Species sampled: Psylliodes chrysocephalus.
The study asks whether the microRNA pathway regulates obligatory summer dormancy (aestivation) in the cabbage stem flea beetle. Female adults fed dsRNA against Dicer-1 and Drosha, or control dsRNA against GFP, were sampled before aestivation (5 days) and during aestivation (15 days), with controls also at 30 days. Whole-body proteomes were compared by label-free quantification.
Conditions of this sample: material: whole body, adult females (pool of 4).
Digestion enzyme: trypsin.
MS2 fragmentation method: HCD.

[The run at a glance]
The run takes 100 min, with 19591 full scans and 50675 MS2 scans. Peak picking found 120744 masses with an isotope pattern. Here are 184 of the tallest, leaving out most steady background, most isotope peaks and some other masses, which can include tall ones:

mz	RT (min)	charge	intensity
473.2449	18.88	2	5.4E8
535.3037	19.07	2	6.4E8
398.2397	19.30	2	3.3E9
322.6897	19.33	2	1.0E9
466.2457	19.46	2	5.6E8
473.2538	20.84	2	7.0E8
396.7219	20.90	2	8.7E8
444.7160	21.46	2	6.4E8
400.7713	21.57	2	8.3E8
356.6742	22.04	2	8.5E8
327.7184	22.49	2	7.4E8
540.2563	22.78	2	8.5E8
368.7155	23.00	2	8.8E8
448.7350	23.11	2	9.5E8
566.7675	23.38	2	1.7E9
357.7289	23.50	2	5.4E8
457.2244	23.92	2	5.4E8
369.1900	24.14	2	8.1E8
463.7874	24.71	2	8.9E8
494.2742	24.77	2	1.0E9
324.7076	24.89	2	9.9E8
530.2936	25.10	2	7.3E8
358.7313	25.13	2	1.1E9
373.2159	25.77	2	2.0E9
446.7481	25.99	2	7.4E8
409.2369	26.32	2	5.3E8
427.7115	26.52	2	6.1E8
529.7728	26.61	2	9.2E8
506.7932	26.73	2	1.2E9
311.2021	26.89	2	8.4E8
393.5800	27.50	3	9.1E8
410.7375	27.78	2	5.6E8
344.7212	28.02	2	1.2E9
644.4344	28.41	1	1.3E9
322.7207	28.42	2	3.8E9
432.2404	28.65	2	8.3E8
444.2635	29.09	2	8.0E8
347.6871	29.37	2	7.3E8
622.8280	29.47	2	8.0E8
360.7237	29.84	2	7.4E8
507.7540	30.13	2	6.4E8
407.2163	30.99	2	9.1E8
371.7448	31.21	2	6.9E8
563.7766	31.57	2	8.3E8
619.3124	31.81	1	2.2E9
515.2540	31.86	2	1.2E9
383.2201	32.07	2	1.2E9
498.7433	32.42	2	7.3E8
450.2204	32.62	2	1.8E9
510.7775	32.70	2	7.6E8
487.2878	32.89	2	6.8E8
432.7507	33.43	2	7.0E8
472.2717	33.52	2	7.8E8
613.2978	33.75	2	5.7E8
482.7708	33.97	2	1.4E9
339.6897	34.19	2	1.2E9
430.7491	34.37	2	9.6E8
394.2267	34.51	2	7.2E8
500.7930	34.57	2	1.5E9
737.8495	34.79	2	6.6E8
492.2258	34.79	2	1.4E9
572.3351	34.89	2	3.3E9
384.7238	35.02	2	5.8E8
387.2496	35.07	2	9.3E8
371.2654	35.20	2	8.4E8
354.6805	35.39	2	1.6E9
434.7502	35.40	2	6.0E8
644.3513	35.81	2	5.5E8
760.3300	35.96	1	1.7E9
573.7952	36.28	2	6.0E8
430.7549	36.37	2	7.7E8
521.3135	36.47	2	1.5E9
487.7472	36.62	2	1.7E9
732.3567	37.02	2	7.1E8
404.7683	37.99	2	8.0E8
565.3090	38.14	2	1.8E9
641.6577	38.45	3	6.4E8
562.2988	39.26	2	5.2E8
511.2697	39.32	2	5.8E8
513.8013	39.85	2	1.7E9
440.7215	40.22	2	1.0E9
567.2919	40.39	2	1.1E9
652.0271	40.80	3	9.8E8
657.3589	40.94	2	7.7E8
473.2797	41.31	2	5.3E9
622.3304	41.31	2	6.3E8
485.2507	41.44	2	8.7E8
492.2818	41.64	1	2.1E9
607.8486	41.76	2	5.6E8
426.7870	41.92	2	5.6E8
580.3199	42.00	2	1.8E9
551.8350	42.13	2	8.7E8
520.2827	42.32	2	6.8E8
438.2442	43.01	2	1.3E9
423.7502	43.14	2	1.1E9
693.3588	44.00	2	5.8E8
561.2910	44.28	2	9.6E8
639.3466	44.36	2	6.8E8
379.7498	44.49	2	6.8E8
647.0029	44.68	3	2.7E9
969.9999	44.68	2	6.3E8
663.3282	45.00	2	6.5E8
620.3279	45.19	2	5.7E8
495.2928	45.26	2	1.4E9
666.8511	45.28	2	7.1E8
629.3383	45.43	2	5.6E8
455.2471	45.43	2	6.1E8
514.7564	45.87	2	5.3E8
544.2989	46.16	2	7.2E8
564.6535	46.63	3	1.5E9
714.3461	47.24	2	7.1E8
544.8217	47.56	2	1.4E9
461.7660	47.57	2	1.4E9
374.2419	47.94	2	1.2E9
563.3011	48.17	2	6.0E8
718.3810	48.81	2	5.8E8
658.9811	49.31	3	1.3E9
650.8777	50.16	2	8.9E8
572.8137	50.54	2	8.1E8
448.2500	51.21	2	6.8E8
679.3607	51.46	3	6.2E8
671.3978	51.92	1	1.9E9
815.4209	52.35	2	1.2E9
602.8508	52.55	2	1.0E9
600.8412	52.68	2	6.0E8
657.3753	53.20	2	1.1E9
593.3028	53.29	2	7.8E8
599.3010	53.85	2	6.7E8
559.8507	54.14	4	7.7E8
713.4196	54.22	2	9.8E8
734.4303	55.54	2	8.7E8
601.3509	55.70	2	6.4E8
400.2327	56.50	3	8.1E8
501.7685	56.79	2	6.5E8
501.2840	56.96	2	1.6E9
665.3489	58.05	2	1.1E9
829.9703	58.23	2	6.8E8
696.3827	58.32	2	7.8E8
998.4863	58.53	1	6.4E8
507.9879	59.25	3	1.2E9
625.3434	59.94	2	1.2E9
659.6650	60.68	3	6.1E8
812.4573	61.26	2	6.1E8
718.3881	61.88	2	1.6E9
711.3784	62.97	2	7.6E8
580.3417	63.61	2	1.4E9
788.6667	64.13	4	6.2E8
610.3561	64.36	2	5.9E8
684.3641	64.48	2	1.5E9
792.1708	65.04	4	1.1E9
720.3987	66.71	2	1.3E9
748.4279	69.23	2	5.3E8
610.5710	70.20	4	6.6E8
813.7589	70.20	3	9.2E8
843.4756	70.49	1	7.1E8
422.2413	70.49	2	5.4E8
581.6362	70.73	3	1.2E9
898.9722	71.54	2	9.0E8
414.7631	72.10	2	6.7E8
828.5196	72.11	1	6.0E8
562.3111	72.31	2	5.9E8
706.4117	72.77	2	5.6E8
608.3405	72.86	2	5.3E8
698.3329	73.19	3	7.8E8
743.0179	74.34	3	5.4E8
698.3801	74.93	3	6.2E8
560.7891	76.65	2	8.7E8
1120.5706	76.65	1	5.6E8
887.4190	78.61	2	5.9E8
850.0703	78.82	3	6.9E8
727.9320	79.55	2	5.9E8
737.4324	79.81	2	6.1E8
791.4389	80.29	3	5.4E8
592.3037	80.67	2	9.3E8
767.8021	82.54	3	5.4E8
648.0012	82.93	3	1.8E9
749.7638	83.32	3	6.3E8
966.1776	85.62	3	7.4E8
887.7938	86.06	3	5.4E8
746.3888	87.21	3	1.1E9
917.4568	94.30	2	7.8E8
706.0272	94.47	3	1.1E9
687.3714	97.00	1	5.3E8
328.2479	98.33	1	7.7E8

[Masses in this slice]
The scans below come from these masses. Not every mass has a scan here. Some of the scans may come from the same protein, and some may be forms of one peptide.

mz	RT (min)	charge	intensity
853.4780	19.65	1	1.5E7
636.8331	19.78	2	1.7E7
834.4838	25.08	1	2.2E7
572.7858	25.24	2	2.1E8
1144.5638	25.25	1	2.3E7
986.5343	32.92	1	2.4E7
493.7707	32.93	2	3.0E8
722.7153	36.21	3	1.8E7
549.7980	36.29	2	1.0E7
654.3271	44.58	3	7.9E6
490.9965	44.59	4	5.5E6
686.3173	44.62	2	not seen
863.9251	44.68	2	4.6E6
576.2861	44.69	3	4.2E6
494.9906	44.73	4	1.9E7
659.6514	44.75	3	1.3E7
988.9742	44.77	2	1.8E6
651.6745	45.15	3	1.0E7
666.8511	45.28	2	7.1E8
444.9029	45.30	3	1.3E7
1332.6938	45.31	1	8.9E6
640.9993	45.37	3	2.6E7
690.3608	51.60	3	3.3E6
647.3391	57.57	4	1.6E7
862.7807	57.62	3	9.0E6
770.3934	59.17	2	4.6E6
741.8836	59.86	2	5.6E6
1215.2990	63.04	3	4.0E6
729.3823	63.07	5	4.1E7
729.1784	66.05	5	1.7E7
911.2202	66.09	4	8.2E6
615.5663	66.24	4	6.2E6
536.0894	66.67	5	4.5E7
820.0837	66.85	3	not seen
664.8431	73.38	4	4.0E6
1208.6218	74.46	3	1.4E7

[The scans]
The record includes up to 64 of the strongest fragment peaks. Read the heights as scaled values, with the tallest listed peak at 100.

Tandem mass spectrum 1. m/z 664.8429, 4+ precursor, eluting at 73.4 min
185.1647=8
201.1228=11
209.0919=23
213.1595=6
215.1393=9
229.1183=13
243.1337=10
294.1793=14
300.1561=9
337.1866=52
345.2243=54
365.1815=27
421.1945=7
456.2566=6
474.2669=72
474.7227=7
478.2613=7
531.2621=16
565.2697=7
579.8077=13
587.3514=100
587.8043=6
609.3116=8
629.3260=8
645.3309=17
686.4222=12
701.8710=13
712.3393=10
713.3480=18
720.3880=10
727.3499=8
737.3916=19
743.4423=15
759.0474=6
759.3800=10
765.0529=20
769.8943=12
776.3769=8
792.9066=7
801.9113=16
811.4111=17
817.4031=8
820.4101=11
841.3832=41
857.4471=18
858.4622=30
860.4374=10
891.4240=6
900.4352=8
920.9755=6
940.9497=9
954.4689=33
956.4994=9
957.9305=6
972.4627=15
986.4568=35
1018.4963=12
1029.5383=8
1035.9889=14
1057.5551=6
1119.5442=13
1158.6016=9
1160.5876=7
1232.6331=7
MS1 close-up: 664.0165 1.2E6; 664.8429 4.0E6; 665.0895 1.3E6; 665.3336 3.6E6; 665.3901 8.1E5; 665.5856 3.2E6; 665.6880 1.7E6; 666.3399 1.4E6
Identified fragments: {"y3+": 345.2243, "y4+": 474.2669, "y5+": 587.3514, "y5++": 294.1793, "y6+": 686.4222, "y7+": 743.4423, "b2+": 209.0919, "b4+": 365.1815, "b5+": 478.2613, "b10+": 1029.5383, "b11+": 1160.5876, "b13++": 713.3480, "b14++": 769.8943, "b15++": 820.4101, "b16++": 900.4352, "y4-H2O+": 456.2566, "b15-H2O++": 811.4111, "b16-H2O++": 891.4240, "a4+": 337.1866, "internal-VI-CO": 185.1647, "internal-ID-CO": 201.1228, "internal-VI": 213.1595, "internal-LT": 215.1393, "internal-ID": 229.1183, "internal-LE": 243.1337, "internal-LEG": 300.1561}
Best hit: [-17.0265]-QPGVIDSHLVMHQLTC[+57.0215]NGVLEGIR
How sure: 90%
Runners-up: VVHDNFEIVEALMTTVHATTATQK selected as M+1 - 5%

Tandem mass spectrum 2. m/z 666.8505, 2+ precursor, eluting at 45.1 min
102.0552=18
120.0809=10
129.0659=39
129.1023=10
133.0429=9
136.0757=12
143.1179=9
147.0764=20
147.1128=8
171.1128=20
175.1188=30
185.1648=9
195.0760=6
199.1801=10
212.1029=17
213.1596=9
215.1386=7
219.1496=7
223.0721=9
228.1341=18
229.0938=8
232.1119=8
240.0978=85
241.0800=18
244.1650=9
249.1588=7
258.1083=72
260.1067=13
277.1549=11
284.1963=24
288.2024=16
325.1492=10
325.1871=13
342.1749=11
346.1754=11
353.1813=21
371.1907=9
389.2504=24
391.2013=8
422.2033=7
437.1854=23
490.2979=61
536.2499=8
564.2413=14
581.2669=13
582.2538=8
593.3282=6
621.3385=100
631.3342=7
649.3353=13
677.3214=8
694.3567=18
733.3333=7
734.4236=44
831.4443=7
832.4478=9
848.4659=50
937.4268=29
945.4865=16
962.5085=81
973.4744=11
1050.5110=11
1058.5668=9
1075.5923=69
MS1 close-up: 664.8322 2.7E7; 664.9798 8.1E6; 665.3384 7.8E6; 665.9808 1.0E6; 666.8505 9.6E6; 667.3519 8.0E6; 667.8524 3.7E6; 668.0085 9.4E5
Identified fragments: {"y1+": 175.1188, "y2+": 288.2024, "y3+": 389.2504, "y4+": 490.2979, "y5+": 621.3385, "y6+": 734.4236, "y7+": 848.4659, "y8+": 962.5085, "y9+": 1075.5923, "b2+": 258.1083, "b3+": 371.1907, "y7-NH3+": 831.4443, "y8-NH3+": 945.4865, "y9-NH3+": 1058.5668, "y10-H2O++": 593.3282, "b2-H2O+": 240.0978, "b2-NH3+": 241.0800, "b3-H2O+": 353.1813, "b5-H2O+": 581.2669, "b5-NH3+": 582.2538, "b6-H2O+": 694.3567, "a1+": 102.0552, "internal-TL": 215.1386, "internal-LN": 228.1341, "internal-NN": 229.0938, "internal-LNN": 342.1749}
Best hit: EQLNNLMTTLR
How sure: 99%
Looks chimeric with: AVLIGFGDSETPK (2+), giving y1+ 147.1128, b2+ 171.1128, y2+ 244.1650, b3+ 284.1963, y7+ 733.3333, y9+ 937.4268, y10+ 1050.5110

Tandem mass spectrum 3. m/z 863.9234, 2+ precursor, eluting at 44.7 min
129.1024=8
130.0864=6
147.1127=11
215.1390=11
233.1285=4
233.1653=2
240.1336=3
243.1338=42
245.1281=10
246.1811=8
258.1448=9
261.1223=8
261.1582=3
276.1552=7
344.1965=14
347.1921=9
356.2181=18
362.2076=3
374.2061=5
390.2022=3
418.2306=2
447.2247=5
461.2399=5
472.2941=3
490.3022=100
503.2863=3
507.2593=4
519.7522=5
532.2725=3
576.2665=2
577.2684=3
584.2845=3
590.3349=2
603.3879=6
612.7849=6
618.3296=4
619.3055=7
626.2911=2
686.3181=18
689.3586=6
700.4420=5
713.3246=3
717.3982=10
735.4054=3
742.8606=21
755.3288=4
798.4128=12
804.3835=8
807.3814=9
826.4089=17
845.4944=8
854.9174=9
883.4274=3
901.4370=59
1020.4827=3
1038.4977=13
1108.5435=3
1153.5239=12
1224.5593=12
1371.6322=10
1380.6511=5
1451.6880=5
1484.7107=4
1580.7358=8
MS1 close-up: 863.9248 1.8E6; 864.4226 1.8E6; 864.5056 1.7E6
Identified fragments: {"y1+": 147.1127, "y2+": 276.1552, "y3+": 347.1921, "y4+": 418.2306, "y6+": 532.2725, "y7+": 619.3055, "y9+": 804.3835, "y10+": 901.4370, "y11+": 1038.4977, "y11++": 519.7522, "y12+": 1153.5239, "y12++": 577.2684, "y13+": 1224.5593, "y13++": 612.7849, "y14+": 1371.6322, "y14++": 686.3181, "y15+": 1484.7107, "y15++": 742.8606, "y16++": 807.3814, "b2+": 243.1338, "b3+": 356.2181, "b4+": 503.2863, "b7+": 826.4089, "b10+": 1108.5435, "b14+": 1380.6511, "b15+": 1451.6880, "b16+": 1580.7358, "y1-H2O+": 129.1024, "y1-NH3+": 130.0864, "y2-H2O+": 258.1448, "y10-H2O+": 883.4274, "y11-H2O+": 1020.4827, "a2+": 215.1390, "a7+": 798.4128, "parent-H2O++": 854.9174, "internal-IF-CO": 233.1653, "internal-IF": 261.1582, "internal-EIF": 390.2022, "internal-IFAD": 447.2247, "internal-EIFA": 461.2399}
Best hit: IEIFADHPGQSGGAAEK
How sure: 99%

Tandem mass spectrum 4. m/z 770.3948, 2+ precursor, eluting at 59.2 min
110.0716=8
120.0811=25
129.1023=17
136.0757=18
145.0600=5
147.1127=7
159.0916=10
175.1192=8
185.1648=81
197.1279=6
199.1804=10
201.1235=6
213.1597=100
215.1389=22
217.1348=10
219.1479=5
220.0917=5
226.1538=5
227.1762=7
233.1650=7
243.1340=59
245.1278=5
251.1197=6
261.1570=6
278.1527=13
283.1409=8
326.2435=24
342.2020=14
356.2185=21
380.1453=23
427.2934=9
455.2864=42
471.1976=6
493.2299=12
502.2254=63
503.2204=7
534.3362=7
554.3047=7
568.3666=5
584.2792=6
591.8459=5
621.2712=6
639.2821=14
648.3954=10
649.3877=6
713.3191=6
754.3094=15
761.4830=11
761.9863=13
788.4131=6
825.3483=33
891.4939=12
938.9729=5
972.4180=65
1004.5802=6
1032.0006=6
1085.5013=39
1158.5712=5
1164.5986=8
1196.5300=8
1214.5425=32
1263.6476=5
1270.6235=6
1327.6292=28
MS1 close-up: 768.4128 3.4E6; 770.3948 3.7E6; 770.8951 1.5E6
Identified fragments: {"y3+": 220.0917, "y6+": 502.2254, "y7+": 639.2821, "y8+": 754.3094, "y9+": 825.3483, "y10+": 972.4180, "y11+": 1085.5013, "y12+": 1214.5425, "y13+": 1327.6292, "b2+": 213.1597, "b3+": 326.2435, "b4+": 455.2864, "b5+": 568.3666, "y7-H2O+": 621.2712, "y12-H2O+": 1196.5300, "a2+": 185.1648, "a4+": 427.2934, "internal-SG": 145.0600, "internal-IE-CO": 215.1389, "internal-IE": 243.1340, "internal-PGQ": 283.1409, "internal-VIE": 342.2020, "internal-IEI": 356.2185, "internal-FADH": 471.1976, "imm H": 110.0716, "imm F": 120.0811}
Best hit: LVIEIFADHPGQSGG
How sure: 99%

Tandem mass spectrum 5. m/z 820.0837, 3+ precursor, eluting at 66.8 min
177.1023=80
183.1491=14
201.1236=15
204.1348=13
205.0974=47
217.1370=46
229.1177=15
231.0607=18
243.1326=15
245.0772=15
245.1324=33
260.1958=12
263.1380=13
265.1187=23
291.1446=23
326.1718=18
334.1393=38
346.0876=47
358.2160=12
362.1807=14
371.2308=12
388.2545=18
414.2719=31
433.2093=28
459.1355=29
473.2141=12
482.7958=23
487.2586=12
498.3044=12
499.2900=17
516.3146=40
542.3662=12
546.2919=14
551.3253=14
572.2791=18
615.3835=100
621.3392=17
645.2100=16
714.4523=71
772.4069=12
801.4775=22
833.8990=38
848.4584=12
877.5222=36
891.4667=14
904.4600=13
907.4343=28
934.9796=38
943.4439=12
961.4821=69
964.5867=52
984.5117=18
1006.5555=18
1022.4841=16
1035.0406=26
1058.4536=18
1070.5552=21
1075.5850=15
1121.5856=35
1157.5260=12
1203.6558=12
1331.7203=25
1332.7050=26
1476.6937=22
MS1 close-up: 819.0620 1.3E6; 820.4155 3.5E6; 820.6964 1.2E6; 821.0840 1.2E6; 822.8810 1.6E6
Compared with scan 2, the neutral mass is about 1125.54 Da heavier. Shared peaks include scan 2's y5+, y7+ and y9+.
Identified fragments: {"y5+": 621.3392, "y7+": 848.4584, "y9+": 1075.5850, "y10+": 1203.6558, "y11+": 1332.7050, "y15++": 891.4667, "y16++": 934.9796, "y17++": 984.5117, "y18++": 1035.0406, "y19++": 1070.5552, "b6-H2O+": 473.2141, "b7-H2O+": 572.2791}
Best hit: GGGFATVSSAYKEQLNNLMTTLR
How sure: 90%

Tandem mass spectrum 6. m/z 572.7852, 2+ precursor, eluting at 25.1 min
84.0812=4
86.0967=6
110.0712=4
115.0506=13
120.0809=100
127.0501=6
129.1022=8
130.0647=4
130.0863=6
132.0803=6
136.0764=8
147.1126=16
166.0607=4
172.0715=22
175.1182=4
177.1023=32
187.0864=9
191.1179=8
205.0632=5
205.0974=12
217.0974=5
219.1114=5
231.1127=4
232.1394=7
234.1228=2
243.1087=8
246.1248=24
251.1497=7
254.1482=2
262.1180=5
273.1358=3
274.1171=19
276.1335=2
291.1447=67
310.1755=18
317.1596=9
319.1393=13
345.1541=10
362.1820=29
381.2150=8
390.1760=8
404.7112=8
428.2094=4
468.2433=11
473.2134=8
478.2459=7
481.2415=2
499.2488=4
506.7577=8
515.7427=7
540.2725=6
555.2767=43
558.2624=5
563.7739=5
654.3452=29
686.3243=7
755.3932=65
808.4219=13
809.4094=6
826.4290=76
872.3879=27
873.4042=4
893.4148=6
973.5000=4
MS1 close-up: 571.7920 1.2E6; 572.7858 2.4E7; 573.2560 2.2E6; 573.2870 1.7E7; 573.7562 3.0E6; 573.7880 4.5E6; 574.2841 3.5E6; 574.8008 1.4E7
Identified fragments: {"y1+": 147.1126, "y2+": 310.1755, "y3+": 381.2150, "y4+": 468.2433, "y5+": 555.2767, "y6+": 654.3452, "y7+": 755.3932, "y8+": 826.4290, "y9+": 973.5000, "b2+": 115.0506, "b3+": 172.0715, "b4+": 319.1393, "b5+": 390.1760, "y1-H2O+": 129.1022, "y1-NH3+": 130.0863, "y8-H2O+": 808.4219, "y8-NH3+": 809.4094, "y8-H2O++": 404.7112, "y9-H2O++": 478.2459, "y10-H2O++": 506.7577, "b6-H2O+": 473.2134, "a4+": 291.1447, "a5+": 362.1820, "parent-H2O++": 563.7739, "internal-GF-CO": 177.1023, "internal-FA-CO": 191.1179, "internal-GF": 205.0974, "internal-FA": 219.1114, "internal-GGF": 262.1180, "internal-GFA": 276.1335, "imm K-NH3": 84.0812, "imm F": 120.0809, "imm Y": 136.0764}
Best hit: GGGFATVSSAYK
How sure: 99%

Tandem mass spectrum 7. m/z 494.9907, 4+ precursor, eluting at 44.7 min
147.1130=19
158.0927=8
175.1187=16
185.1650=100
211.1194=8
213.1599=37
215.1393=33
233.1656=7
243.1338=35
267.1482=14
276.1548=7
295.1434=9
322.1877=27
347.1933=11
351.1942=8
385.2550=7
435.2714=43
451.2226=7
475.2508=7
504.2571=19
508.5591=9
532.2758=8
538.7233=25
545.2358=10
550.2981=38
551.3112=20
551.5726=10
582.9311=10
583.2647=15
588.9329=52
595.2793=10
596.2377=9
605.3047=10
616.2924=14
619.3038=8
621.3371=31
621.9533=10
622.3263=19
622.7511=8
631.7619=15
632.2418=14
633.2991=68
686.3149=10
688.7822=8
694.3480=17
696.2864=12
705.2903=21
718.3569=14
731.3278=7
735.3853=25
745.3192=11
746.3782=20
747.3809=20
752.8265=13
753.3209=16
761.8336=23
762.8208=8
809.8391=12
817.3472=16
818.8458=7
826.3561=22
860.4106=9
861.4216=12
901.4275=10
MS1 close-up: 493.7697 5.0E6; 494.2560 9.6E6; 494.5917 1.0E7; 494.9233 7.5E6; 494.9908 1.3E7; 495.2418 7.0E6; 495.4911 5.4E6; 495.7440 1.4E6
Compared with scan 3, this peptide measures about 250.10 Da heavier. The peaks in common include that scan's y1+, y2+, y3+, y6+, y7+ and y10+.
Identified fragments: {"y1+": 147.1130, "y2+": 276.1548, "y3+": 347.1933, "y5+": 475.2508, "y6+": 532.2758, "y7+": 619.3038, "y10+": 901.4275, "y10++": 451.2226, "y12++": 596.2377, "y13++": 631.7619, "y14++": 705.2903, "y15++": 761.8336, "y16++": 826.3561, "y17+++": 588.9329, "y18+++": 621.9533, "b2+": 213.1599, "y13-H2O++": 622.7511, "y14-H2O++": 696.2864, "y15-H2O++": 752.8265, "y15-NH3++": 753.3209, "y16-H2O++": 817.3472, "a2+": 185.1650}
Best hit: LVIEIFADHPGQSGGAAEK, carrying a calcium ion in place of two protons (+37.947 Da) at an undetermined site
How sure: 90%

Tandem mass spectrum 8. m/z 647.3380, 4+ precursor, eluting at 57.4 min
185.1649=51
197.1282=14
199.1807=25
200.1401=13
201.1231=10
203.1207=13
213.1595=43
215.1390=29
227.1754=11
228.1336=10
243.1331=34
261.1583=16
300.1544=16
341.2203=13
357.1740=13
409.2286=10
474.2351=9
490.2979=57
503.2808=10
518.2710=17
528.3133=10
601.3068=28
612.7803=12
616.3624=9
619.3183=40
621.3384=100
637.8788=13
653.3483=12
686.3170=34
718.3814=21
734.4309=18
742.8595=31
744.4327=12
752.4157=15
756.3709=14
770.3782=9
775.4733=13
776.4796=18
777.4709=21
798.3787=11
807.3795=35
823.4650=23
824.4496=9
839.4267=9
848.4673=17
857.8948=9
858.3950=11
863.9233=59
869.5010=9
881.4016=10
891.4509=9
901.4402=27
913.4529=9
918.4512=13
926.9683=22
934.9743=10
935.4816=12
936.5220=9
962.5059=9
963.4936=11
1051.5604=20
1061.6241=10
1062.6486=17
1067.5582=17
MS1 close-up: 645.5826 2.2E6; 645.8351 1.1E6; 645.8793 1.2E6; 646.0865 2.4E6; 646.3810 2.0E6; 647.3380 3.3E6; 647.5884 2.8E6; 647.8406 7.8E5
Relative to scan 5, the neutral mass is about 128.09 Da heavier. Shared peaks include that scan's y5+, y7+, y15++ and y16++.
Identified fragments: {"y4+": 490.2979, "y5+": 621.3384, "y6+": 734.4309, "y7+": 848.4673, "y8+": 962.5059, "y15++": 891.4509, "y16++": 934.9743, "b6+": 518.2710, "b7+": 619.3183, "b8+": 718.3814, "b11+": 963.4936, "b15++": 756.3709, "b18++": 926.9683, "y14-NH3++": 839.4267, "b7-H2O+": 601.3068, "b18-NH3++": 918.4512, "y16++ iso1": 935.4816}
Best hit: KGGGFATVSSAYKEQLNNLMTTLR
How sure: 90%

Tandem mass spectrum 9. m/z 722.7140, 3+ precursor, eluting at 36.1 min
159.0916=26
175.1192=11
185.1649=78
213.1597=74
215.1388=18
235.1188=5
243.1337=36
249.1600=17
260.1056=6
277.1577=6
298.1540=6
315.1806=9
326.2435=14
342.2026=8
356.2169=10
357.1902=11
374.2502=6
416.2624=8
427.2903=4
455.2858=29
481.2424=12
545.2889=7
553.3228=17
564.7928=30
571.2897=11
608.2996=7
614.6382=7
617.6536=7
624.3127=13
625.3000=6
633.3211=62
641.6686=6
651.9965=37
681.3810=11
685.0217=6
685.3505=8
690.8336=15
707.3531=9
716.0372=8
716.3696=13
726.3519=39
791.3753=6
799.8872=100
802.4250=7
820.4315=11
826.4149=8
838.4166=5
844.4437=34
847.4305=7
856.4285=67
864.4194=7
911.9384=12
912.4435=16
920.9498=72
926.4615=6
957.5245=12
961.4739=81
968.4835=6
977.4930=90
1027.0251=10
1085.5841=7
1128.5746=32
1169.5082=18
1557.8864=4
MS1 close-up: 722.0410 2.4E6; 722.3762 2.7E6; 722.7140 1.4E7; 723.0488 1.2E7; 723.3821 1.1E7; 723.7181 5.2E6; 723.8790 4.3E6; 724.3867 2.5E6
Against scan 4, the neutral mass is about 626.35 Da heavier. Shared peaks include that scan's b2+, b3+ and b4+. Moved by the same mass: that scan's y6+ to 1128.5746 (y12+ here).
Identified fragments: {"y1+": 175.1192, "y3+": 374.2502, "y12+": 1128.5746, "y12++": 564.7928, "y13++": 633.3211, "y14++": 690.8336, "y15++": 726.3519, "y16++": 799.8872, "y17++": 856.4285, "y18++": 920.9498, "y19++": 977.4930, "y19+++": 651.9965, "y20++": 1027.0251, "y20+++": 685.0217, "b2+": 213.1597, "b3+": 326.2435, "b4+": 455.2858, "y13-H2O++": 624.3127, "y16-NH3++": 791.3753, "y17-H2O++": 847.4305, "y18-H2O++": 911.9384, "y18-NH3++": 912.4435, "y19-H2O++": 968.4835, "a2+": 185.1649, "a4+": 427.2903, "internal-IE-CO": 215.1388, "internal-HP": 235.1188, "internal-IE": 243.1337, "internal-VIE": 342.2026, "internal-IEI": 356.2169, "y20+++ iso1": 685.3505}
Best hit: LVIEIFADHPGQSGGAAEK[+14.0157]GR
How sure: 75%
Runners-up: LVIEIFADHPGQSGGAAE[+14.0157]KGR - 10%

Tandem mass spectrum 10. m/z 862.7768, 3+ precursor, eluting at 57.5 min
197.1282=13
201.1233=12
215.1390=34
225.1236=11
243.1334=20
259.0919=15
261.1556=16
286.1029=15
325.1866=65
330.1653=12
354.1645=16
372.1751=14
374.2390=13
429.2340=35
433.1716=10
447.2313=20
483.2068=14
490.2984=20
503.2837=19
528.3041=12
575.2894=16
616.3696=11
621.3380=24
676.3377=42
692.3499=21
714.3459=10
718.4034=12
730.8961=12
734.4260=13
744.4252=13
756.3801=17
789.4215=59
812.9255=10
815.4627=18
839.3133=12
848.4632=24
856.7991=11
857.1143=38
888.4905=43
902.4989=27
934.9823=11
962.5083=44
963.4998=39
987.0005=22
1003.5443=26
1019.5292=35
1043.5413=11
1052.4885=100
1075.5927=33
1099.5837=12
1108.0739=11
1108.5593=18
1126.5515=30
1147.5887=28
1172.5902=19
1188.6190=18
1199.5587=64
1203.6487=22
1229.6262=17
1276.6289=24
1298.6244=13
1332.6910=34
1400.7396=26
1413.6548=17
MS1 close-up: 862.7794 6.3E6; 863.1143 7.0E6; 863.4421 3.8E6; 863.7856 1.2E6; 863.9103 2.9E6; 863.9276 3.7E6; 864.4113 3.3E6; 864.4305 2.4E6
Same neutral mass as scan 8, in a different charge state and at about the same time. Recurring here: that scan's b11+, b15++, y4+, y5+, y6+, y7+, y8+ and y16++.
Identified fragments: {"y4+": 490.2984, "y5+": 621.3380, "y6+": 734.4260, "y7+": 848.4632, "y8+": 962.5083, "y9+": 1075.5927, "y10+": 1203.6487, "y11+": 1332.6910, "y12++": 730.8961, "y16++": 934.9823, "y21++": 1172.5902, "y23++": 1229.6262, "b5+": 447.2313, "b11+": 963.4998, "b12+": 1126.5515, "b14++": 692.3499, "b15++": 756.3801, "b16++": 812.9255, "b12-H2O+": 1108.5593, "parent-NH3+++": 857.1143}
Best hit: KGGGFATVSSAYKEQLNNLMTTLR
How sure: 90%

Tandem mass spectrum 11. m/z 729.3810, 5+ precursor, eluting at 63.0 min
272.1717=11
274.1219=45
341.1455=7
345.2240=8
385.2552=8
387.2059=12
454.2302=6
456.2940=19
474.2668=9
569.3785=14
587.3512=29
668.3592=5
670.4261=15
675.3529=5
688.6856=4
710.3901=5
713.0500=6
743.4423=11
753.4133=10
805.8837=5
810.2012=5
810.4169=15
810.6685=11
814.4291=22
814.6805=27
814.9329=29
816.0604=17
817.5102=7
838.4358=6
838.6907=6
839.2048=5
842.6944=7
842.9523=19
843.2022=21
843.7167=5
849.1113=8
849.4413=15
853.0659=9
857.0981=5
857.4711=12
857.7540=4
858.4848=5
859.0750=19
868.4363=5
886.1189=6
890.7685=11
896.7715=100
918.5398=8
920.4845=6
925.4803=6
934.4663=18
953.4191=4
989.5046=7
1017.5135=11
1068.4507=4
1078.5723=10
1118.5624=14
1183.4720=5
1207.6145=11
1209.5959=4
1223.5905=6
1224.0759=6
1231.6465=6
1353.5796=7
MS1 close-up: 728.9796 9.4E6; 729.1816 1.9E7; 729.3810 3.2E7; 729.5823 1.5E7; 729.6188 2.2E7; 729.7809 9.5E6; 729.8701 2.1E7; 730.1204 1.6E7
Identified fragments: {"y3+": 345.2240, "y4+": 474.2668, "y5+": 587.3512, "y7+": 743.4423, "y9+": 1017.5135, "y10+": 1118.5624, "y11+": 1231.6465, "y16++": 920.4845, "y18+++": 688.6856, "y23+++": 849.1113, "b2+": 274.1219, "b3+": 387.2059, "b9-H2O+": 1078.5723, "internal-PNE": 341.1455, "internal-IPNE": 454.2302, "y23+++ iso1": 849.4413}
Best hit: C[+57.0215]IIPNELKQPGVIDSHLVMHQLTC[+57.0215]NGVLEGIR selected as M+2
How sure: 80%

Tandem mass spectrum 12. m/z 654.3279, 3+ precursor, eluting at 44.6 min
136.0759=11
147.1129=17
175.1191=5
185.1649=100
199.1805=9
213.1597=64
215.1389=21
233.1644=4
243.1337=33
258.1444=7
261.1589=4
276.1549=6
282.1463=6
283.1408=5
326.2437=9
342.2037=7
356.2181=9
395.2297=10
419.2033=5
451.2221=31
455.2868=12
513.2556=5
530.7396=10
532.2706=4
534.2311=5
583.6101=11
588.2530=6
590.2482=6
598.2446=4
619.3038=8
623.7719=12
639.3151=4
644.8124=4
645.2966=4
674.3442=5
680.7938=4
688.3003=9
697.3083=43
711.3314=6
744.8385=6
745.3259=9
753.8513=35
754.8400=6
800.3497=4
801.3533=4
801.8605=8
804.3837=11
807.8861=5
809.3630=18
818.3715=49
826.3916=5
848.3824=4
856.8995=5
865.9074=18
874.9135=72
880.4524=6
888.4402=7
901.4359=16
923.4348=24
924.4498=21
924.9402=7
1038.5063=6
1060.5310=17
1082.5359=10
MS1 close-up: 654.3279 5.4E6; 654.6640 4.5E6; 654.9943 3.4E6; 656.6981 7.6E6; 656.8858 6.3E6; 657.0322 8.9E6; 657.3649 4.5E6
Against scan 7, this peptide measures about 15.97 Da lighter. The peaks in common include that scan's b2+, y1+, y2+, y6+, y7+, y10+ and y10++. Shifted by that mass, divided by the ion's charge: scan 7's y12++ to 588.2530, y13++ to 623.7719, y14++ to 697.3083, y15++ to 753.8513, y16++ to 818.3715.
Identified fragments: {"y1+": 147.1129, "y2+": 276.1549, "y6+": 532.2706, "y7+": 619.3038, "y9+": 804.3837, "y10+": 901.4359, "y10++": 451.2221, "y12++": 588.2530, "y13++": 623.7719, "y14++": 697.3083, "y15++": 753.8513, "y16++": 818.3715, "y17++": 874.9135, "y17+++": 583.6101, "y18++": 924.4498, "b2+": 213.1597, "b3+": 326.2437, "b4+": 455.2868, "y2-H2O+": 258.1444, "y14-H2O++": 688.3003, "y15-H2O++": 744.8385, "y16-H2O++": 809.3630, "y17-H2O++": 865.9074, "a2+": 185.1649, "internal-IE-CO": 215.1389, "internal-IF-CO": 233.1644, "internal-IE": 243.1337, "internal-IF": 261.1589, "internal-PGQ": 283.1408, "internal-VIE": 342.2037, "internal-IEI": 356.2181}
Best hit: LVIEIFADHPGQSGGAAEK plus a sodium ion in place of a proton (+21.982 Da), site not determined
How sure: 90%

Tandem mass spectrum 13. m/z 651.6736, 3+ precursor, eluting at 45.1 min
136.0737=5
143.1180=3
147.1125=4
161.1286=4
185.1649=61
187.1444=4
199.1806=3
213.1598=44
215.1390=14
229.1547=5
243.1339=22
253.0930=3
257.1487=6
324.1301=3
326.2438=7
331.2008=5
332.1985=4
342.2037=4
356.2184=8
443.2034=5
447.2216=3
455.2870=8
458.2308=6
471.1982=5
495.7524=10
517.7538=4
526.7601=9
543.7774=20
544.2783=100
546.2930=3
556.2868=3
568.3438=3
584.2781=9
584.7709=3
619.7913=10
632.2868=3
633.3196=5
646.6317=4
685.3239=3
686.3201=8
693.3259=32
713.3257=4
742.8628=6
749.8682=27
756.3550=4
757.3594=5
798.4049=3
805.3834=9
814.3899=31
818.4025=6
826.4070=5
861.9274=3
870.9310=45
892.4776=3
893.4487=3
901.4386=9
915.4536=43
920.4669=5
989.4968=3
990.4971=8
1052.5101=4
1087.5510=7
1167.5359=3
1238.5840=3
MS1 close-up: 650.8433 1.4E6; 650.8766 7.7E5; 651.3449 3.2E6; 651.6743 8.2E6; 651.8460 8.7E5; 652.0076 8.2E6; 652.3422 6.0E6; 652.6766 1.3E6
Compared with scan 12, the neutral mass is about 7.96 Da lighter. Shared peaks include that scan's b2+, b3+, b4+ and y1+. Moved by the same mass, divided by the ion's charge: that scan's y12++ to 584.2781, y13++ to 619.7913, y14++ to 693.3259, y15++ to 749.8682, y16++ to 814.3899.
Identified fragments: {"y1+": 147.1125, "y6+": 546.2930, "y7+": 633.3196, "y9+": 818.4025, "y10+": 915.4536, "y10++": 458.2308, "y11+": 1052.5101, "y11++": 526.7601, "y12+": 1167.5359, "y12++": 584.2781, "y13+": 1238.5840, "y13++": 619.7913, "y14++": 693.3259, "y15++": 749.8682, "y16++": 814.3899, "y17++": 870.9310, "y18++": 920.4669, "b2+": 213.1598, "b3+": 326.2438, "b4+": 455.2870, "y11-H2O++": 517.7538, "y16-H2O++": 805.3834, "y17-H2O++": 861.9274, "a2+": 185.1649, "internal-IE-CO": 215.1390, "internal-IE": 243.1339, "internal-DH": 253.0930, "internal-ADH": 324.1301, "internal-IFA": 332.1985, "internal-VIE": 342.2037, "internal-IEI": 356.2184, "internal-IFAD": 447.2216, "internal-FADH": 471.1982}
Best hit: LVIEIFADHPGQSGGAAE[+14.0157]K
How sure: 65%
Runners-up: LVIEIFADHPGQSGGAAEK[+14.0157] - 20%

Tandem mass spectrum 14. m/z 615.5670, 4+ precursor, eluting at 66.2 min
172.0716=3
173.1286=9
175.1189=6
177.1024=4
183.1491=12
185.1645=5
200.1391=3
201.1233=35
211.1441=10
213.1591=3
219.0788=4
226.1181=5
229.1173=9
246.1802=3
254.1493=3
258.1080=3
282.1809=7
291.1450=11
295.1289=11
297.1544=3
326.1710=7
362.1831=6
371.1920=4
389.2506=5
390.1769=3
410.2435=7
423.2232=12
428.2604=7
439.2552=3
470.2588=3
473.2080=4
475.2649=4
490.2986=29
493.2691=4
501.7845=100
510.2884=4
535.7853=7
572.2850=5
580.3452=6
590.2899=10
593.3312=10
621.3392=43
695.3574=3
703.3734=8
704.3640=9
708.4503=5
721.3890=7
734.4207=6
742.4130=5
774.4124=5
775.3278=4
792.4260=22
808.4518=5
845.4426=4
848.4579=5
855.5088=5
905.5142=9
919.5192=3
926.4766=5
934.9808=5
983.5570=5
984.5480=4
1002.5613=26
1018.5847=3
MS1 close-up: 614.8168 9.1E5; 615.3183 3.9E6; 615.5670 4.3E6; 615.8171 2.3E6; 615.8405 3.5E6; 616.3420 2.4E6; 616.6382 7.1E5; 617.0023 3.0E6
Identified fragments: {"y1+": 175.1189, "y3+": 389.2506, "y4+": 490.2986, "y5+": 621.3392, "y6+": 734.4207, "y7+": 848.4579, "y16++": 934.9808, "b3+": 172.0716, "b5+": 390.1769, "b7+": 590.2899, "b7-H2O+": 572.2850, "a5+": 362.1831, "internal-EQL": 371.1920}
Best hit: GGGFATVSSAYKEQLNNLMTTLR selected as M+1
How sure: 90%

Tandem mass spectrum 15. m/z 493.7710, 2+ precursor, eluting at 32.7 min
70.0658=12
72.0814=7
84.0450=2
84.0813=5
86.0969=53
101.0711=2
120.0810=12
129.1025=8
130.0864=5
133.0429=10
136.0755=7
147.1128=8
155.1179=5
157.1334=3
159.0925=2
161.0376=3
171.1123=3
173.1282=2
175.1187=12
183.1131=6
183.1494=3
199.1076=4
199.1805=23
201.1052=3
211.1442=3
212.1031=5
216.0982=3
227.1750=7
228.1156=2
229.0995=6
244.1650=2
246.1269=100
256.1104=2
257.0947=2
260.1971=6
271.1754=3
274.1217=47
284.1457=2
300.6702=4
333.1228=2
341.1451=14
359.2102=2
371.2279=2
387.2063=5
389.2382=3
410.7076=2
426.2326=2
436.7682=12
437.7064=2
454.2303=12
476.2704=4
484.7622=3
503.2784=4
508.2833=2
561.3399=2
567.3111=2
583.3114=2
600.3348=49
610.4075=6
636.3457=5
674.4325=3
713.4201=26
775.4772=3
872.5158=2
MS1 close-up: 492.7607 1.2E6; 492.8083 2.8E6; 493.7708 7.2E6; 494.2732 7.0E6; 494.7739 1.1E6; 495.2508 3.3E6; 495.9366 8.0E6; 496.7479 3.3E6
Identified fragments: {"y1+": 147.1128, "y2+": 260.1971, "y3+": 389.2382, "y4+": 503.2784, "y5+": 600.3348, "y5++": 300.6702, "y6+": 713.4201, "b2+": 274.1217, "b3+": 387.2063, "y1-H2O+": 129.1025, "y1-NH3+": 130.0864, "y3-H2O+": 371.2279, "y5-NH3+": 583.3114, "b2-H2O+": 256.1104, "a1+": 133.0429, "a2+": 246.1269, "a3+": 359.2102, "parent-H2O++": 484.7622, "internal-IP-CO": 183.1494, "internal-II-CO": 199.1805, "internal-IP": 211.1442, "internal-PN": 212.1031, "internal-II": 227.1750, "internal-PNE": 341.1451, "internal-IPNE": 454.2303, "imm P": 70.0658, "imm E-H2O": 84.0450, "imm K-NH3": 84.0813, "imm L/I": 86.0969}
Best hit: C[+57.0215]IIPNELK
How sure: 99%

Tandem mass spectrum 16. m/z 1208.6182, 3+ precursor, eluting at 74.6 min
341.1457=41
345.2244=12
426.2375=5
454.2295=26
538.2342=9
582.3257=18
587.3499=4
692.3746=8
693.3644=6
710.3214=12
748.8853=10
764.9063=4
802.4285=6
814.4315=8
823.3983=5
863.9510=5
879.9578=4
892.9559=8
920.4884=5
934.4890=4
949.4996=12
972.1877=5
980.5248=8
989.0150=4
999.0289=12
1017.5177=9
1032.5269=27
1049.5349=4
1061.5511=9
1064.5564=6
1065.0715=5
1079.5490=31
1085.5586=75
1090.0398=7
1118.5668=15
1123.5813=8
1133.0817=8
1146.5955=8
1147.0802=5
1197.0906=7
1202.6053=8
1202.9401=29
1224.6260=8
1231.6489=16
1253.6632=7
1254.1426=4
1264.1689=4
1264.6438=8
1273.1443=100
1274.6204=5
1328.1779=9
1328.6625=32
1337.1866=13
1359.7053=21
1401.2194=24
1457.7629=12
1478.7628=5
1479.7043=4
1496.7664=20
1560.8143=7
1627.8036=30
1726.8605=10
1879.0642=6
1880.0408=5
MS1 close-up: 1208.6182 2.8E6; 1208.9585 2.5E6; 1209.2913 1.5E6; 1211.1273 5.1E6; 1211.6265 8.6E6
Relative to scan 1, the neutral mass is about 967.49 Da heavier. Shared peaks include scan 1's y3+ and y5+. Moved by the same mass, divided by the ion's charge: scan 1's b13++ to 1197.0906 (b21++ here), b14++ to 1253.6632 (b22++ here).
Identified fragments: {"y3+": 345.2244, "y5+": 587.3499, "y9+": 1017.5177, "y10+": 1118.5668, "y11+": 1231.6489, "y12+": 1359.7053, "y13+": 1496.7664, "y13++": 748.8853, "y14+": 1627.8036, "y15+": 1726.8605, "y15++": 863.9510, "y16++": 920.4884, "y17++": 989.0150, "y18++": 1032.5269, "y19++": 1090.0398, "y20++": 1146.5955, "y22++": 1224.6260, "y23++": 1273.1443, "y24++": 1337.1866, "y25++": 1401.2194, "y26++": 1457.7629, "y29+++": 1085.5586, "b6+": 710.3214, "b7+": 823.3983, "b9+": 1079.5490, "b14+": 1560.8143, "b16++": 892.9559, "b17++": 949.4996, "b18++": 999.0289, "b19++": 1064.5564, "b20++": 1133.0817, "b21++": 1197.0906, "b22++": 1253.6632, "y13-H2O+": 1478.7628, "y23-H2O++": 1264.1689, "y23-NH3++": 1264.6438, "y24-H2O++": 1328.1779, "y24-NH3++": 1328.6625, "b9-H2O+": 1061.5511, "parent-H2O+++": 1202.6053, "parent-NH3+++": 1202.9401, "internal-PNE": 341.1457, "internal-IPNE": 454.2295, "internal-PNELK": 582.3257}
Best hit: C[+39.9949]IIPNELKQPGVIDSHLVMHQLTC[+57.0215]NGVLEGIR
How sure: 70%

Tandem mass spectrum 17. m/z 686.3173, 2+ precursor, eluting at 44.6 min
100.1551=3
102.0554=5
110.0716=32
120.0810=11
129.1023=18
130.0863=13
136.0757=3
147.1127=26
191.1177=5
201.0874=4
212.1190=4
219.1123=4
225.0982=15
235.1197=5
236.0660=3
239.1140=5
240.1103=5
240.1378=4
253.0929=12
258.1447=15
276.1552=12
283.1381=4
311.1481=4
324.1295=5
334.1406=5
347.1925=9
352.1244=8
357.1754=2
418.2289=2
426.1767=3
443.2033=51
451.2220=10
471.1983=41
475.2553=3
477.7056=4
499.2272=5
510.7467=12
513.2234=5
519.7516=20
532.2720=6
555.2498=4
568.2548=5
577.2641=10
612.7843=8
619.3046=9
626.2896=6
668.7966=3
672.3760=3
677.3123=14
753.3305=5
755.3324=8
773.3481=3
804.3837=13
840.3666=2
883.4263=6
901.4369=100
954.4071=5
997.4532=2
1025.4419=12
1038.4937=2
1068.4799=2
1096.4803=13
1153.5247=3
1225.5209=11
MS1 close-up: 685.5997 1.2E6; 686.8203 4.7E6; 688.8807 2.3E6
Relative to scan 3, the neutral mass is about 355.21 Da lighter. Shared peaks include scan 3's y7+, y9+, y10+, y11+, y11++, y12+, y12++ and y13++. Shifted by that mass: scan 3's b7+ to 471.1983 (b4+ here), b10+ to 753.3305 (b7+ here), b14+ to 1025.4419 (b11+ here), b15+ to 1096.4803 (b12+ here), b16+ to 1225.5209 (b13+ here).
Identified fragments: {"y1+": 147.1127, "y2+": 276.1552, "y3+": 347.1925, "y4+": 418.2289, "y5+": 475.2553, "y6+": 532.2720, "y7+": 619.3046, "y9+": 804.3837, "y10+": 901.4369, "y10++": 451.2220, "y11+": 1038.4937, "y11++": 519.7516, "y12+": 1153.5247, "y12++": 577.2641, "y13++": 612.7843, "b2+": 219.1123, "b3+": 334.1406, "b4+": 471.1983, "b5+": 568.2548, "b7+": 753.3305, "b8+": 840.3666, "b10+": 954.4071, "b10++": 477.7056, "b11+": 1025.4419, "b11++": 513.2234, "b12+": 1096.4803, "b13+": 1225.5209, "y1-H2O+": 129.1023, "y1-NH3+": 130.0863, "y2-H2O+": 258.1447, "y10-H2O+": 883.4263, "y11-H2O++": 510.7467, "a2+": 191.1177, "a4+": 443.2033, "a11+": 997.4532, "a12+": 1068.4799, "parent-H2O++": 677.3123, "internal-AE": 201.0874, "internal-DH-CO": 225.0982, "internal-HP": 235.1197, "internal-DH": 253.0929, "internal-PGQ": 283.1381, "internal-ADH": 324.1295, "imm E": 102.0554, "imm H": 110.0716, "imm F": 120.0810}
Best hit: FADHPGQSGGAAEK
How sure: 99%

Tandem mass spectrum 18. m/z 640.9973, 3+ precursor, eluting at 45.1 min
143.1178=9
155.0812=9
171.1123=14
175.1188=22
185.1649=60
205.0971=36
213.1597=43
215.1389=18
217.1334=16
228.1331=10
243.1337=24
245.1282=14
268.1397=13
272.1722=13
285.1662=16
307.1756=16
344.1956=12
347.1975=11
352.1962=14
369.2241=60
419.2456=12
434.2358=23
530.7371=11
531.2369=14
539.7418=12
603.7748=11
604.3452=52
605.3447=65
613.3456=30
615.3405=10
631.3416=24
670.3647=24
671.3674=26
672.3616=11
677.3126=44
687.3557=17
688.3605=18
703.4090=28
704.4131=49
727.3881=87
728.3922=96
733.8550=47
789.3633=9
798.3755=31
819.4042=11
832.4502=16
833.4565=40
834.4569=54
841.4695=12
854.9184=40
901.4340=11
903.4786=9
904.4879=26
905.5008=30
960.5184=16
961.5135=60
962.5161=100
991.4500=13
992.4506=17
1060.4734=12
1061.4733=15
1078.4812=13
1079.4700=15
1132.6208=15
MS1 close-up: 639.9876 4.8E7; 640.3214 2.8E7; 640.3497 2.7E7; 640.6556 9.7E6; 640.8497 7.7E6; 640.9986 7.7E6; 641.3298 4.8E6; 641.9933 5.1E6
Identified fragments: {"y10+": 901.4340, "y13++": 603.7748, "y14++": 677.3126, "y15++": 733.8550, "y16++": 798.3755, "y17++": 854.9184, "b2+": 213.1597, "y16-H2O++": 789.3633, "a2+": 185.1649}
Best hit: LVIEIFAD[-18.0106]HPGQSGGAAEK
How sure: 35%

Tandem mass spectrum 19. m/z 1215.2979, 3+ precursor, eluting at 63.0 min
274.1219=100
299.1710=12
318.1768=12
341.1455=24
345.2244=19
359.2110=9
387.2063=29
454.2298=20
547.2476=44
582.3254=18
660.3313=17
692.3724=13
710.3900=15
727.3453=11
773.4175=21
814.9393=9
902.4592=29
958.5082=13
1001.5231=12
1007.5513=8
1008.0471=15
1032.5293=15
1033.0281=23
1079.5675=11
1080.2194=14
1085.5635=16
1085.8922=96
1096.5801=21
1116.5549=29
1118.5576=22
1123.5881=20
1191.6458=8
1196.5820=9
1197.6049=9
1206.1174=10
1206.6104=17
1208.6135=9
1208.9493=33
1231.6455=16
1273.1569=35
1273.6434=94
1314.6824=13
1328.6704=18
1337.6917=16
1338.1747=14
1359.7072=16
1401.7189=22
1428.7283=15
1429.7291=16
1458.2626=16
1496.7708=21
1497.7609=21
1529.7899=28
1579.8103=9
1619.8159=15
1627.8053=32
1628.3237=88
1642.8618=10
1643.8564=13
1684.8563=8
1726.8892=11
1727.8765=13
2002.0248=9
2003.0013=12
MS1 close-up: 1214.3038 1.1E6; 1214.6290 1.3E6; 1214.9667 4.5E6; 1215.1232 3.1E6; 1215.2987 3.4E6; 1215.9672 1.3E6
Identified fragments: {"y3+": 345.2244, "y10+": 1118.5576, "y11+": 1231.6455, "y12+": 1359.7072, "y13+": 1496.7708, "y14+": 1627.8053, "y15+": 1726.8892, "y18++": 1032.5293, "y23++": 1273.1569, "y24++": 1337.6917, "y25++": 1401.7189, "y26++": 1458.2626, "y28++": 1579.8103, "y29++": 1628.3237, "y29+++": 1085.8922, "y30+++": 1123.5881, "b2+": 274.1219, "b3+": 387.2063, "b6+": 727.3453, "b17++": 958.5082, "b18++": 1008.0471, "b21++": 1206.1174, "y24-H2O++": 1328.6704, "y29-NH3++": 1619.8159, "b9-H2O+": 1079.5675, "b21-NH3++": 1197.6049, "a3+": 359.2110, "parent-H2O+++": 1208.6135, "parent-NH3+++": 1208.9493, "internal-PNE": 341.1455, "internal-IPNE": 454.2298, "internal-PNELK": 582.3254, "y18++ iso1": 1033.0281, "b21++ iso1": 1206.6104}
Best hit: C[+57.0215]IIPNELKQ[+0.9840]PGVIDSHLVMHQLTC[+57.0215]NGVLEGIR selected as M+2
How sure: 90%

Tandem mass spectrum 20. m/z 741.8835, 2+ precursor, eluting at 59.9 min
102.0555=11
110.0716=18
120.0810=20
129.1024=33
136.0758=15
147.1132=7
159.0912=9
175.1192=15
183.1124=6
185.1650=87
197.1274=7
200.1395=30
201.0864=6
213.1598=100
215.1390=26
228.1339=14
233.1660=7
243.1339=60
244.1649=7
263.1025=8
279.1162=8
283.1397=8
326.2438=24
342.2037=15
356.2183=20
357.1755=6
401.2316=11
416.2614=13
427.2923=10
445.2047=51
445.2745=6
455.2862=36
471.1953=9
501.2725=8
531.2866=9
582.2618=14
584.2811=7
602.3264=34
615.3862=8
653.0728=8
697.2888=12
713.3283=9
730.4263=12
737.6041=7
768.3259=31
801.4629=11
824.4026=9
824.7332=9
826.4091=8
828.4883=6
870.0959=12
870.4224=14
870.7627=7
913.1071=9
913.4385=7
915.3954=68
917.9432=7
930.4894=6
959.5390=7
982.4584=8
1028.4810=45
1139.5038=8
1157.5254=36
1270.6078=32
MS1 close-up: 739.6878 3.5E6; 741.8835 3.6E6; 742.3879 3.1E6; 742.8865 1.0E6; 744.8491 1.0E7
Compared with scan 4, the neutral mass is about 57.02 Da lighter. Recurring here: that scan's b2+, b3+ and b4+. Moved by the same mass: that scan's y6+ to 445.2047 (y5+ here), y7+ to 582.2618 (y6+ here), y8+ to 697.2888 (y7+ here), y9+ to 768.3259 (y8+ here), y10+ to 915.3954 (y9+ here).
Identified fragments: {"y5+": 445.2047, "y6+": 582.2618, "y7+": 697.2888, "y8+": 768.3259, "y9+": 915.3954, "y10+": 1028.4810, "y11+": 1157.5254, "y12+": 1270.6078, "b2+": 213.1598, "b3+": 326.2438, "b4+": 455.2862, "y11-H2O+": 1139.5038, "a2+": 185.1650, "a4+": 427.2923, "internal-IE-CO": 215.1390, "internal-IE": 243.1339, "internal-PGQ": 283.1397, "internal-VIE": 342.2037, "internal-IEI": 356.2183, "internal-FADH": 471.1953, "imm E": 102.0555, "imm H": 110.0716, "imm F": 120.0810}
Best hit: LVIEIFADHPGQSG
How sure: 99%

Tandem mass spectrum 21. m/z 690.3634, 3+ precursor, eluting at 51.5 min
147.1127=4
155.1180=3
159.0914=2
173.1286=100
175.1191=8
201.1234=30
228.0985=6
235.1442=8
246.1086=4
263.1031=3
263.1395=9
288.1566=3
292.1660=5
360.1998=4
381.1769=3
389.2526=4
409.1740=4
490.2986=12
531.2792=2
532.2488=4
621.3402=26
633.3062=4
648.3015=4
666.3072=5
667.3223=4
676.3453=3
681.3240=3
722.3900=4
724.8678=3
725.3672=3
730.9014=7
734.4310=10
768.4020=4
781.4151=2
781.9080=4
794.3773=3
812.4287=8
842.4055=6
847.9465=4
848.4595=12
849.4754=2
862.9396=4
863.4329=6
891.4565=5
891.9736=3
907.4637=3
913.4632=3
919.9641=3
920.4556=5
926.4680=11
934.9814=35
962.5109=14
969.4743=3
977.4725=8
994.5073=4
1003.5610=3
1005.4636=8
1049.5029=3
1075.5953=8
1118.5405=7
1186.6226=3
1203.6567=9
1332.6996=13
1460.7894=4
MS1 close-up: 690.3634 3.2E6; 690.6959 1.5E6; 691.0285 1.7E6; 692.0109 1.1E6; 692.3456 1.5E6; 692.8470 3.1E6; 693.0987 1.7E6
Against scan 5, the neutral mass is about 389.16 Da lighter. The peaks in common include scan 5's y5+, y7+, y9+, y10+, y11+ and y16++.
Identified fragments: {"y1+": 175.1191, "y3+": 389.2526, "y4+": 490.2986, "y5+": 621.3402, "y6+": 734.4310, "y7+": 848.4595, "y8+": 962.5109, "y9+": 1075.5953, "y10+": 1203.6567, "y11+": 1332.6996, "y12+": 1460.7894, "y12++": 730.9014, "y13++": 812.4287, "y14++": 847.9465, "y16++": 934.9814, "b2+": 201.1234, "b3+": 288.1566, "b13++": 724.8678, "y10-NH3+": 1186.6226, "y12-NH3++": 722.3900, "y16-NH3++": 926.4680, "b9-NH3+": 977.4725, "a2+": 173.1286, "internal-SSA-H2O": 228.0985, "internal-SSA": 246.1086, "internal-YK": 292.1660, "internal-SSAY": 409.1740, "b13++ iso1": 725.3672}
Best hit: TVSSAYKEQLNNLMTTLR
How sure: 99%

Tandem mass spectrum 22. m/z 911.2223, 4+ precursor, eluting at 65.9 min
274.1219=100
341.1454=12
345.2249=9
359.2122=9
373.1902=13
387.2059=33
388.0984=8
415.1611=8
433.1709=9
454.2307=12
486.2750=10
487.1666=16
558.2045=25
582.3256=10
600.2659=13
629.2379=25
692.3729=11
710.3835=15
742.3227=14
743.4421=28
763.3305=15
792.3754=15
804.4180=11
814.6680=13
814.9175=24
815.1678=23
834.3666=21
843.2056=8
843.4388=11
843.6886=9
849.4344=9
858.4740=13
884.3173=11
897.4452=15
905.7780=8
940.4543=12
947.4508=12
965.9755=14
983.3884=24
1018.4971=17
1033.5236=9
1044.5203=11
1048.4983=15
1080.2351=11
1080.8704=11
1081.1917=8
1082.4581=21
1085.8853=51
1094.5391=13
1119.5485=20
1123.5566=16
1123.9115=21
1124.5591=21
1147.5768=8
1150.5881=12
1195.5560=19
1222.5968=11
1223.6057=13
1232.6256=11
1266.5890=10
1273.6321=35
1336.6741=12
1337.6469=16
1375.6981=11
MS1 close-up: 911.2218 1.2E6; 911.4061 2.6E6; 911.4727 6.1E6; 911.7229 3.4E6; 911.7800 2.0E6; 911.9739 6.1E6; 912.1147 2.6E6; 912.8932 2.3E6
Identified fragments: {"y3+": 345.2249, "y7+": 743.4421, "y8+": 858.4740, "y9+": 1018.4971, "y10+": 1119.5485, "y11+": 1232.6256, "y23++": 1273.6321, "y23+++": 849.4344, "y29+++": 1085.8853, "y29++++": 814.6680, "b2+": 274.1219, "b3+": 387.2059, "a3+": 359.2122, "internal-PNE": 341.1454, "internal-IPNE": 454.2307, "internal-PNELK": 582.3256, "internal-PNELKQ": 710.3835, "y29++++ iso1": 814.9175, "y29++++ iso2": 815.1678}
Best hit: C[+57.0215]IIPNELKQPGVIDSHLVMHQLTC[+57.0215]N[+0.9840]GVLEGIR
How sure: 90%

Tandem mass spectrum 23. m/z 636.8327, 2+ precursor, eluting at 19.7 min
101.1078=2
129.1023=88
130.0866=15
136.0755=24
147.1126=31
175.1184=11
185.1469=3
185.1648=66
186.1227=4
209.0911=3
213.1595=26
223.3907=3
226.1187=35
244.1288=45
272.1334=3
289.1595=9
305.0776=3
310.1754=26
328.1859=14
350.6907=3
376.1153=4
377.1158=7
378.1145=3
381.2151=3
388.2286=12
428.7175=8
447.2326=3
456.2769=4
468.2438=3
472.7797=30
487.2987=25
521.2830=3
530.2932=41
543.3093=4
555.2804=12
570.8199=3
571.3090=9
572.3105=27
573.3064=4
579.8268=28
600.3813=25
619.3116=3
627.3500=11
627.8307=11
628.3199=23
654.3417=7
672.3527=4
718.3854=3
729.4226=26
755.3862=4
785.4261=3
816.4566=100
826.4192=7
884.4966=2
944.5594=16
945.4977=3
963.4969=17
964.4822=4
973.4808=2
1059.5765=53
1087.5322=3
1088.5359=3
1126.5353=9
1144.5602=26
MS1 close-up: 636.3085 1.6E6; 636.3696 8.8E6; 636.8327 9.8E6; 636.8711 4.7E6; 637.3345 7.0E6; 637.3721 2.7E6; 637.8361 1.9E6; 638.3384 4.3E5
Compared with scan 6, this peptide measures about 128.10 Da heavier. The peaks in common include that scan's y2+, y3+, y4+, y5+, y6+, y7+, y8+ and y9+. Moved by the same mass: scan 6's b4+ to 447.2326 (b5+ here).
Identified fragments: {"y1+": 147.1126, "y2+": 310.1754, "y3+": 381.2151, "y4+": 468.2438, "y5+": 555.2804, "y6+": 654.3417, "y7+": 755.3862, "y8+": 826.4192, "y9+": 973.4808, "y11+": 1087.5322, "y12+": 1144.5602, "b2+": 186.1227, "b5+": 447.2326, "b7+": 619.3116, "b8+": 718.3854, "b11+": 963.4969, "b12+": 1126.5353, "y1-H2O+": 129.1023, "y1-NH3+": 130.0866, "b3-NH3+": 226.1187, "b8-H2O++": 350.6907, "b11-H2O+": 945.4977, "a1+": 101.1078, "parent-H2O++": 627.8307, "parent-NH3++": 628.3199, "imm Y": 136.0755, "y11+ iso1": 1088.5359}
Best hit: KGGGFATVSSAYK
How sure: 99%
Looks chimeric with: IVDKSEIVVNR (2+), giving y1+ 175.1184, b2+ 213.1595, y2+ 289.1595, b3+ 328.1859, y3+ 388.2286, b4+ 456.2769, y4+ 487.2987, b5+ 543.3093, y5+ 600.3813, b6+ 672.3527, y6+ 729.4226, y7+ 816.4566, y9+ 1059.5765

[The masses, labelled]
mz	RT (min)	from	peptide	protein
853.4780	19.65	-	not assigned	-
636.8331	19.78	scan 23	KGGGFATVSSAYK	Myosin heavy chain, muscle (A0A9P0CBR1)
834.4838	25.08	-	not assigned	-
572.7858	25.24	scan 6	GGGFATVSSAYK	Myosin heavy chain, muscle (A0A9P0CBR1)
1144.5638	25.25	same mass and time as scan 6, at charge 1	GGGFATVSSAYK	Myosin heavy chain, muscle (A0A9P0CBR1)
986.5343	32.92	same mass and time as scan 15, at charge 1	C[+57.0215]IIPNELK	Myosin heavy chain, muscle (A0A9P0CBR1)
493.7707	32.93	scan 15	C[+57.0215]IIPNELK	Myosin heavy chain, muscle (A0A9P0CBR1)
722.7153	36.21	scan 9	LVIEIFADHPGQSGGAAEK[+14.0157]GR (site uncertain)	Myosin heavy chain, muscle (A0A9P0CBR1)
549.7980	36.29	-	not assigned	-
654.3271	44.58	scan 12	LVIEIFADHPGQSGGAAEK + a sodium ion in place of a proton (+21.982 Da) (site open)	Myosin heavy chain, muscle (A0A9P0CBR1)
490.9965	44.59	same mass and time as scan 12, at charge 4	LVIEIFADHPGQSGGAAEK and a sodium ion in place of a proton (+21.982 Da), position not fixed by the fragments	Myosin heavy chain, muscle (A0A9P0CBR1)
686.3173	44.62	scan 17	FADHPGQSGGAAEK	Myosin heavy chain, muscle (A0A9P0CBR1)
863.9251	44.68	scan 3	IEIFADHPGQSGGAAEK	Myosin heavy chain, muscle (A0A9P0CBR1)
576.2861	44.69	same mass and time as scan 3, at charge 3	IEIFADHPGQSGGAAEK	Myosin heavy chain, muscle (A0A9P0CBR1)
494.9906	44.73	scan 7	LVIEIFADHPGQSGGAAEK + a calcium ion in place of two protons (+37.947 Da) (site open)	Myosin heavy chain, muscle (A0A9P0CBR1)
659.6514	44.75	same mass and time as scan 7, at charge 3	LVIEIFADHPGQSGGAAEK and a calcium ion in place of two protons (+37.947 Da), position not fixed by the fragments	Myosin heavy chain, muscle (A0A9P0CBR1)
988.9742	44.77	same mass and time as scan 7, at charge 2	LVIEIFADHPGQSGGAAEK and a calcium ion in place of two protons (+37.947 Da), position not fixed by the fragments	Myosin heavy chain, muscle (A0A9P0CBR1)
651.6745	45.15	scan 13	LVIEIFADHPGQSGGAAE[+14.0157]K (site uncertain)	Myosin heavy chain, muscle (A0A9P0CBR1)
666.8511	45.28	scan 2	EQLNNLMTTLR	Myosin heavy chain, muscle (A0A9P0CBR1)
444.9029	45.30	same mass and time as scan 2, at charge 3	EQLNNLMTTLR	Myosin heavy chain, muscle (A0A9P0CBR1)
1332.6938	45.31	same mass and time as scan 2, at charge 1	EQLNNLMTTLR	Myosin heavy chain, muscle (A0A9P0CBR1)
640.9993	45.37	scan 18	LVIEIFAD[-18.0106]HPGQSGGAAEK (only a guess)	Myosin heavy chain, muscle (A0A9P0CBR1), if the peptide is right
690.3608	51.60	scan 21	TVSSAYKEQLNNLMTTLR	Myosin heavy chain, muscle (A0A9P0CBR1)
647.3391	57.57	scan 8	KGGGFATVSSAYKEQLNNLMTTLR	Myosin heavy chain, muscle (A0A9P0CBR1)
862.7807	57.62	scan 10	KGGGFATVSSAYKEQLNNLMTTLR	Myosin heavy chain, muscle (A0A9P0CBR1)
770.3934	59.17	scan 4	LVIEIFADHPGQSGG	Myosin heavy chain, muscle (A0A9P0CBR1)
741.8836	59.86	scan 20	LVIEIFADHPGQSG	Myosin heavy chain, muscle (A0A9P0CBR1)
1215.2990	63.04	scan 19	C[+57.0215]IIPNELKQ[+0.9840]PGVIDSHLVMHQLTC[+57.0215]NGVLEGIR selected as M+2	Myosin heavy chain, muscle (A0A9P0CBR1)
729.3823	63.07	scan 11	C[+57.0215]IIPNELKQPGVIDSHLVMHQLTC[+57.0215]NGVLEGIR selected as M+2 (uncertain)	Myosin heavy chain, muscle (A0A9P0CBR1), if the peptide is right
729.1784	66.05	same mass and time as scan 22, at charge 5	C[+57.0215]IIPNELKQPGVIDSHLVMHQLTC[+57.0215]N[+0.9840]GVLEGIR	Myosin heavy chain, muscle (A0A9P0CBR1)
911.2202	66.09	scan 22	C[+57.0215]IIPNELKQPGVIDSHLVMHQLTC[+57.0215]N[+0.9840]GVLEGIR	Myosin heavy chain, muscle (A0A9P0CBR1)
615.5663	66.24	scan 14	GGGFATVSSAYKEQLNNLMTTLR selected as M+1	Myosin heavy chain, muscle (A0A9P0CBR1)
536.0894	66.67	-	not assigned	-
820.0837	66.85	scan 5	GGGFATVSSAYKEQLNNLMTTLR	Myosin heavy chain, muscle (A0A9P0CBR1)
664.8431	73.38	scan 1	[-17.0265]-QPGVIDSHLVMHQLTC[+57.0215]NGVLEGIR	Myosin heavy chain, muscle (A0A9P0CBR1)
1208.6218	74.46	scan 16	C[+39.9949]IIPNELKQPGVIDSHLVMHQLTC[+57.0215]NGVLEGIR (uncertain)	Myosin heavy chain, muscle (A0A9P0CBR1), if the peptide is right

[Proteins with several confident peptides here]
- Scans 1, 2, 3, 4, 5, 6, 7, 8, 9, 10, 12, 13, 14, 15, 17, 19, 20, 21, 22 and 23: 15 peptides of Myosin heavy chain, muscle (PSYICH_LOCUS1747, A0A9P0CBR1). These scans cover residues 616-636, 639-662 and 671-702 of its 1962 residues. Scans 11, 16 and 18 may belong here too.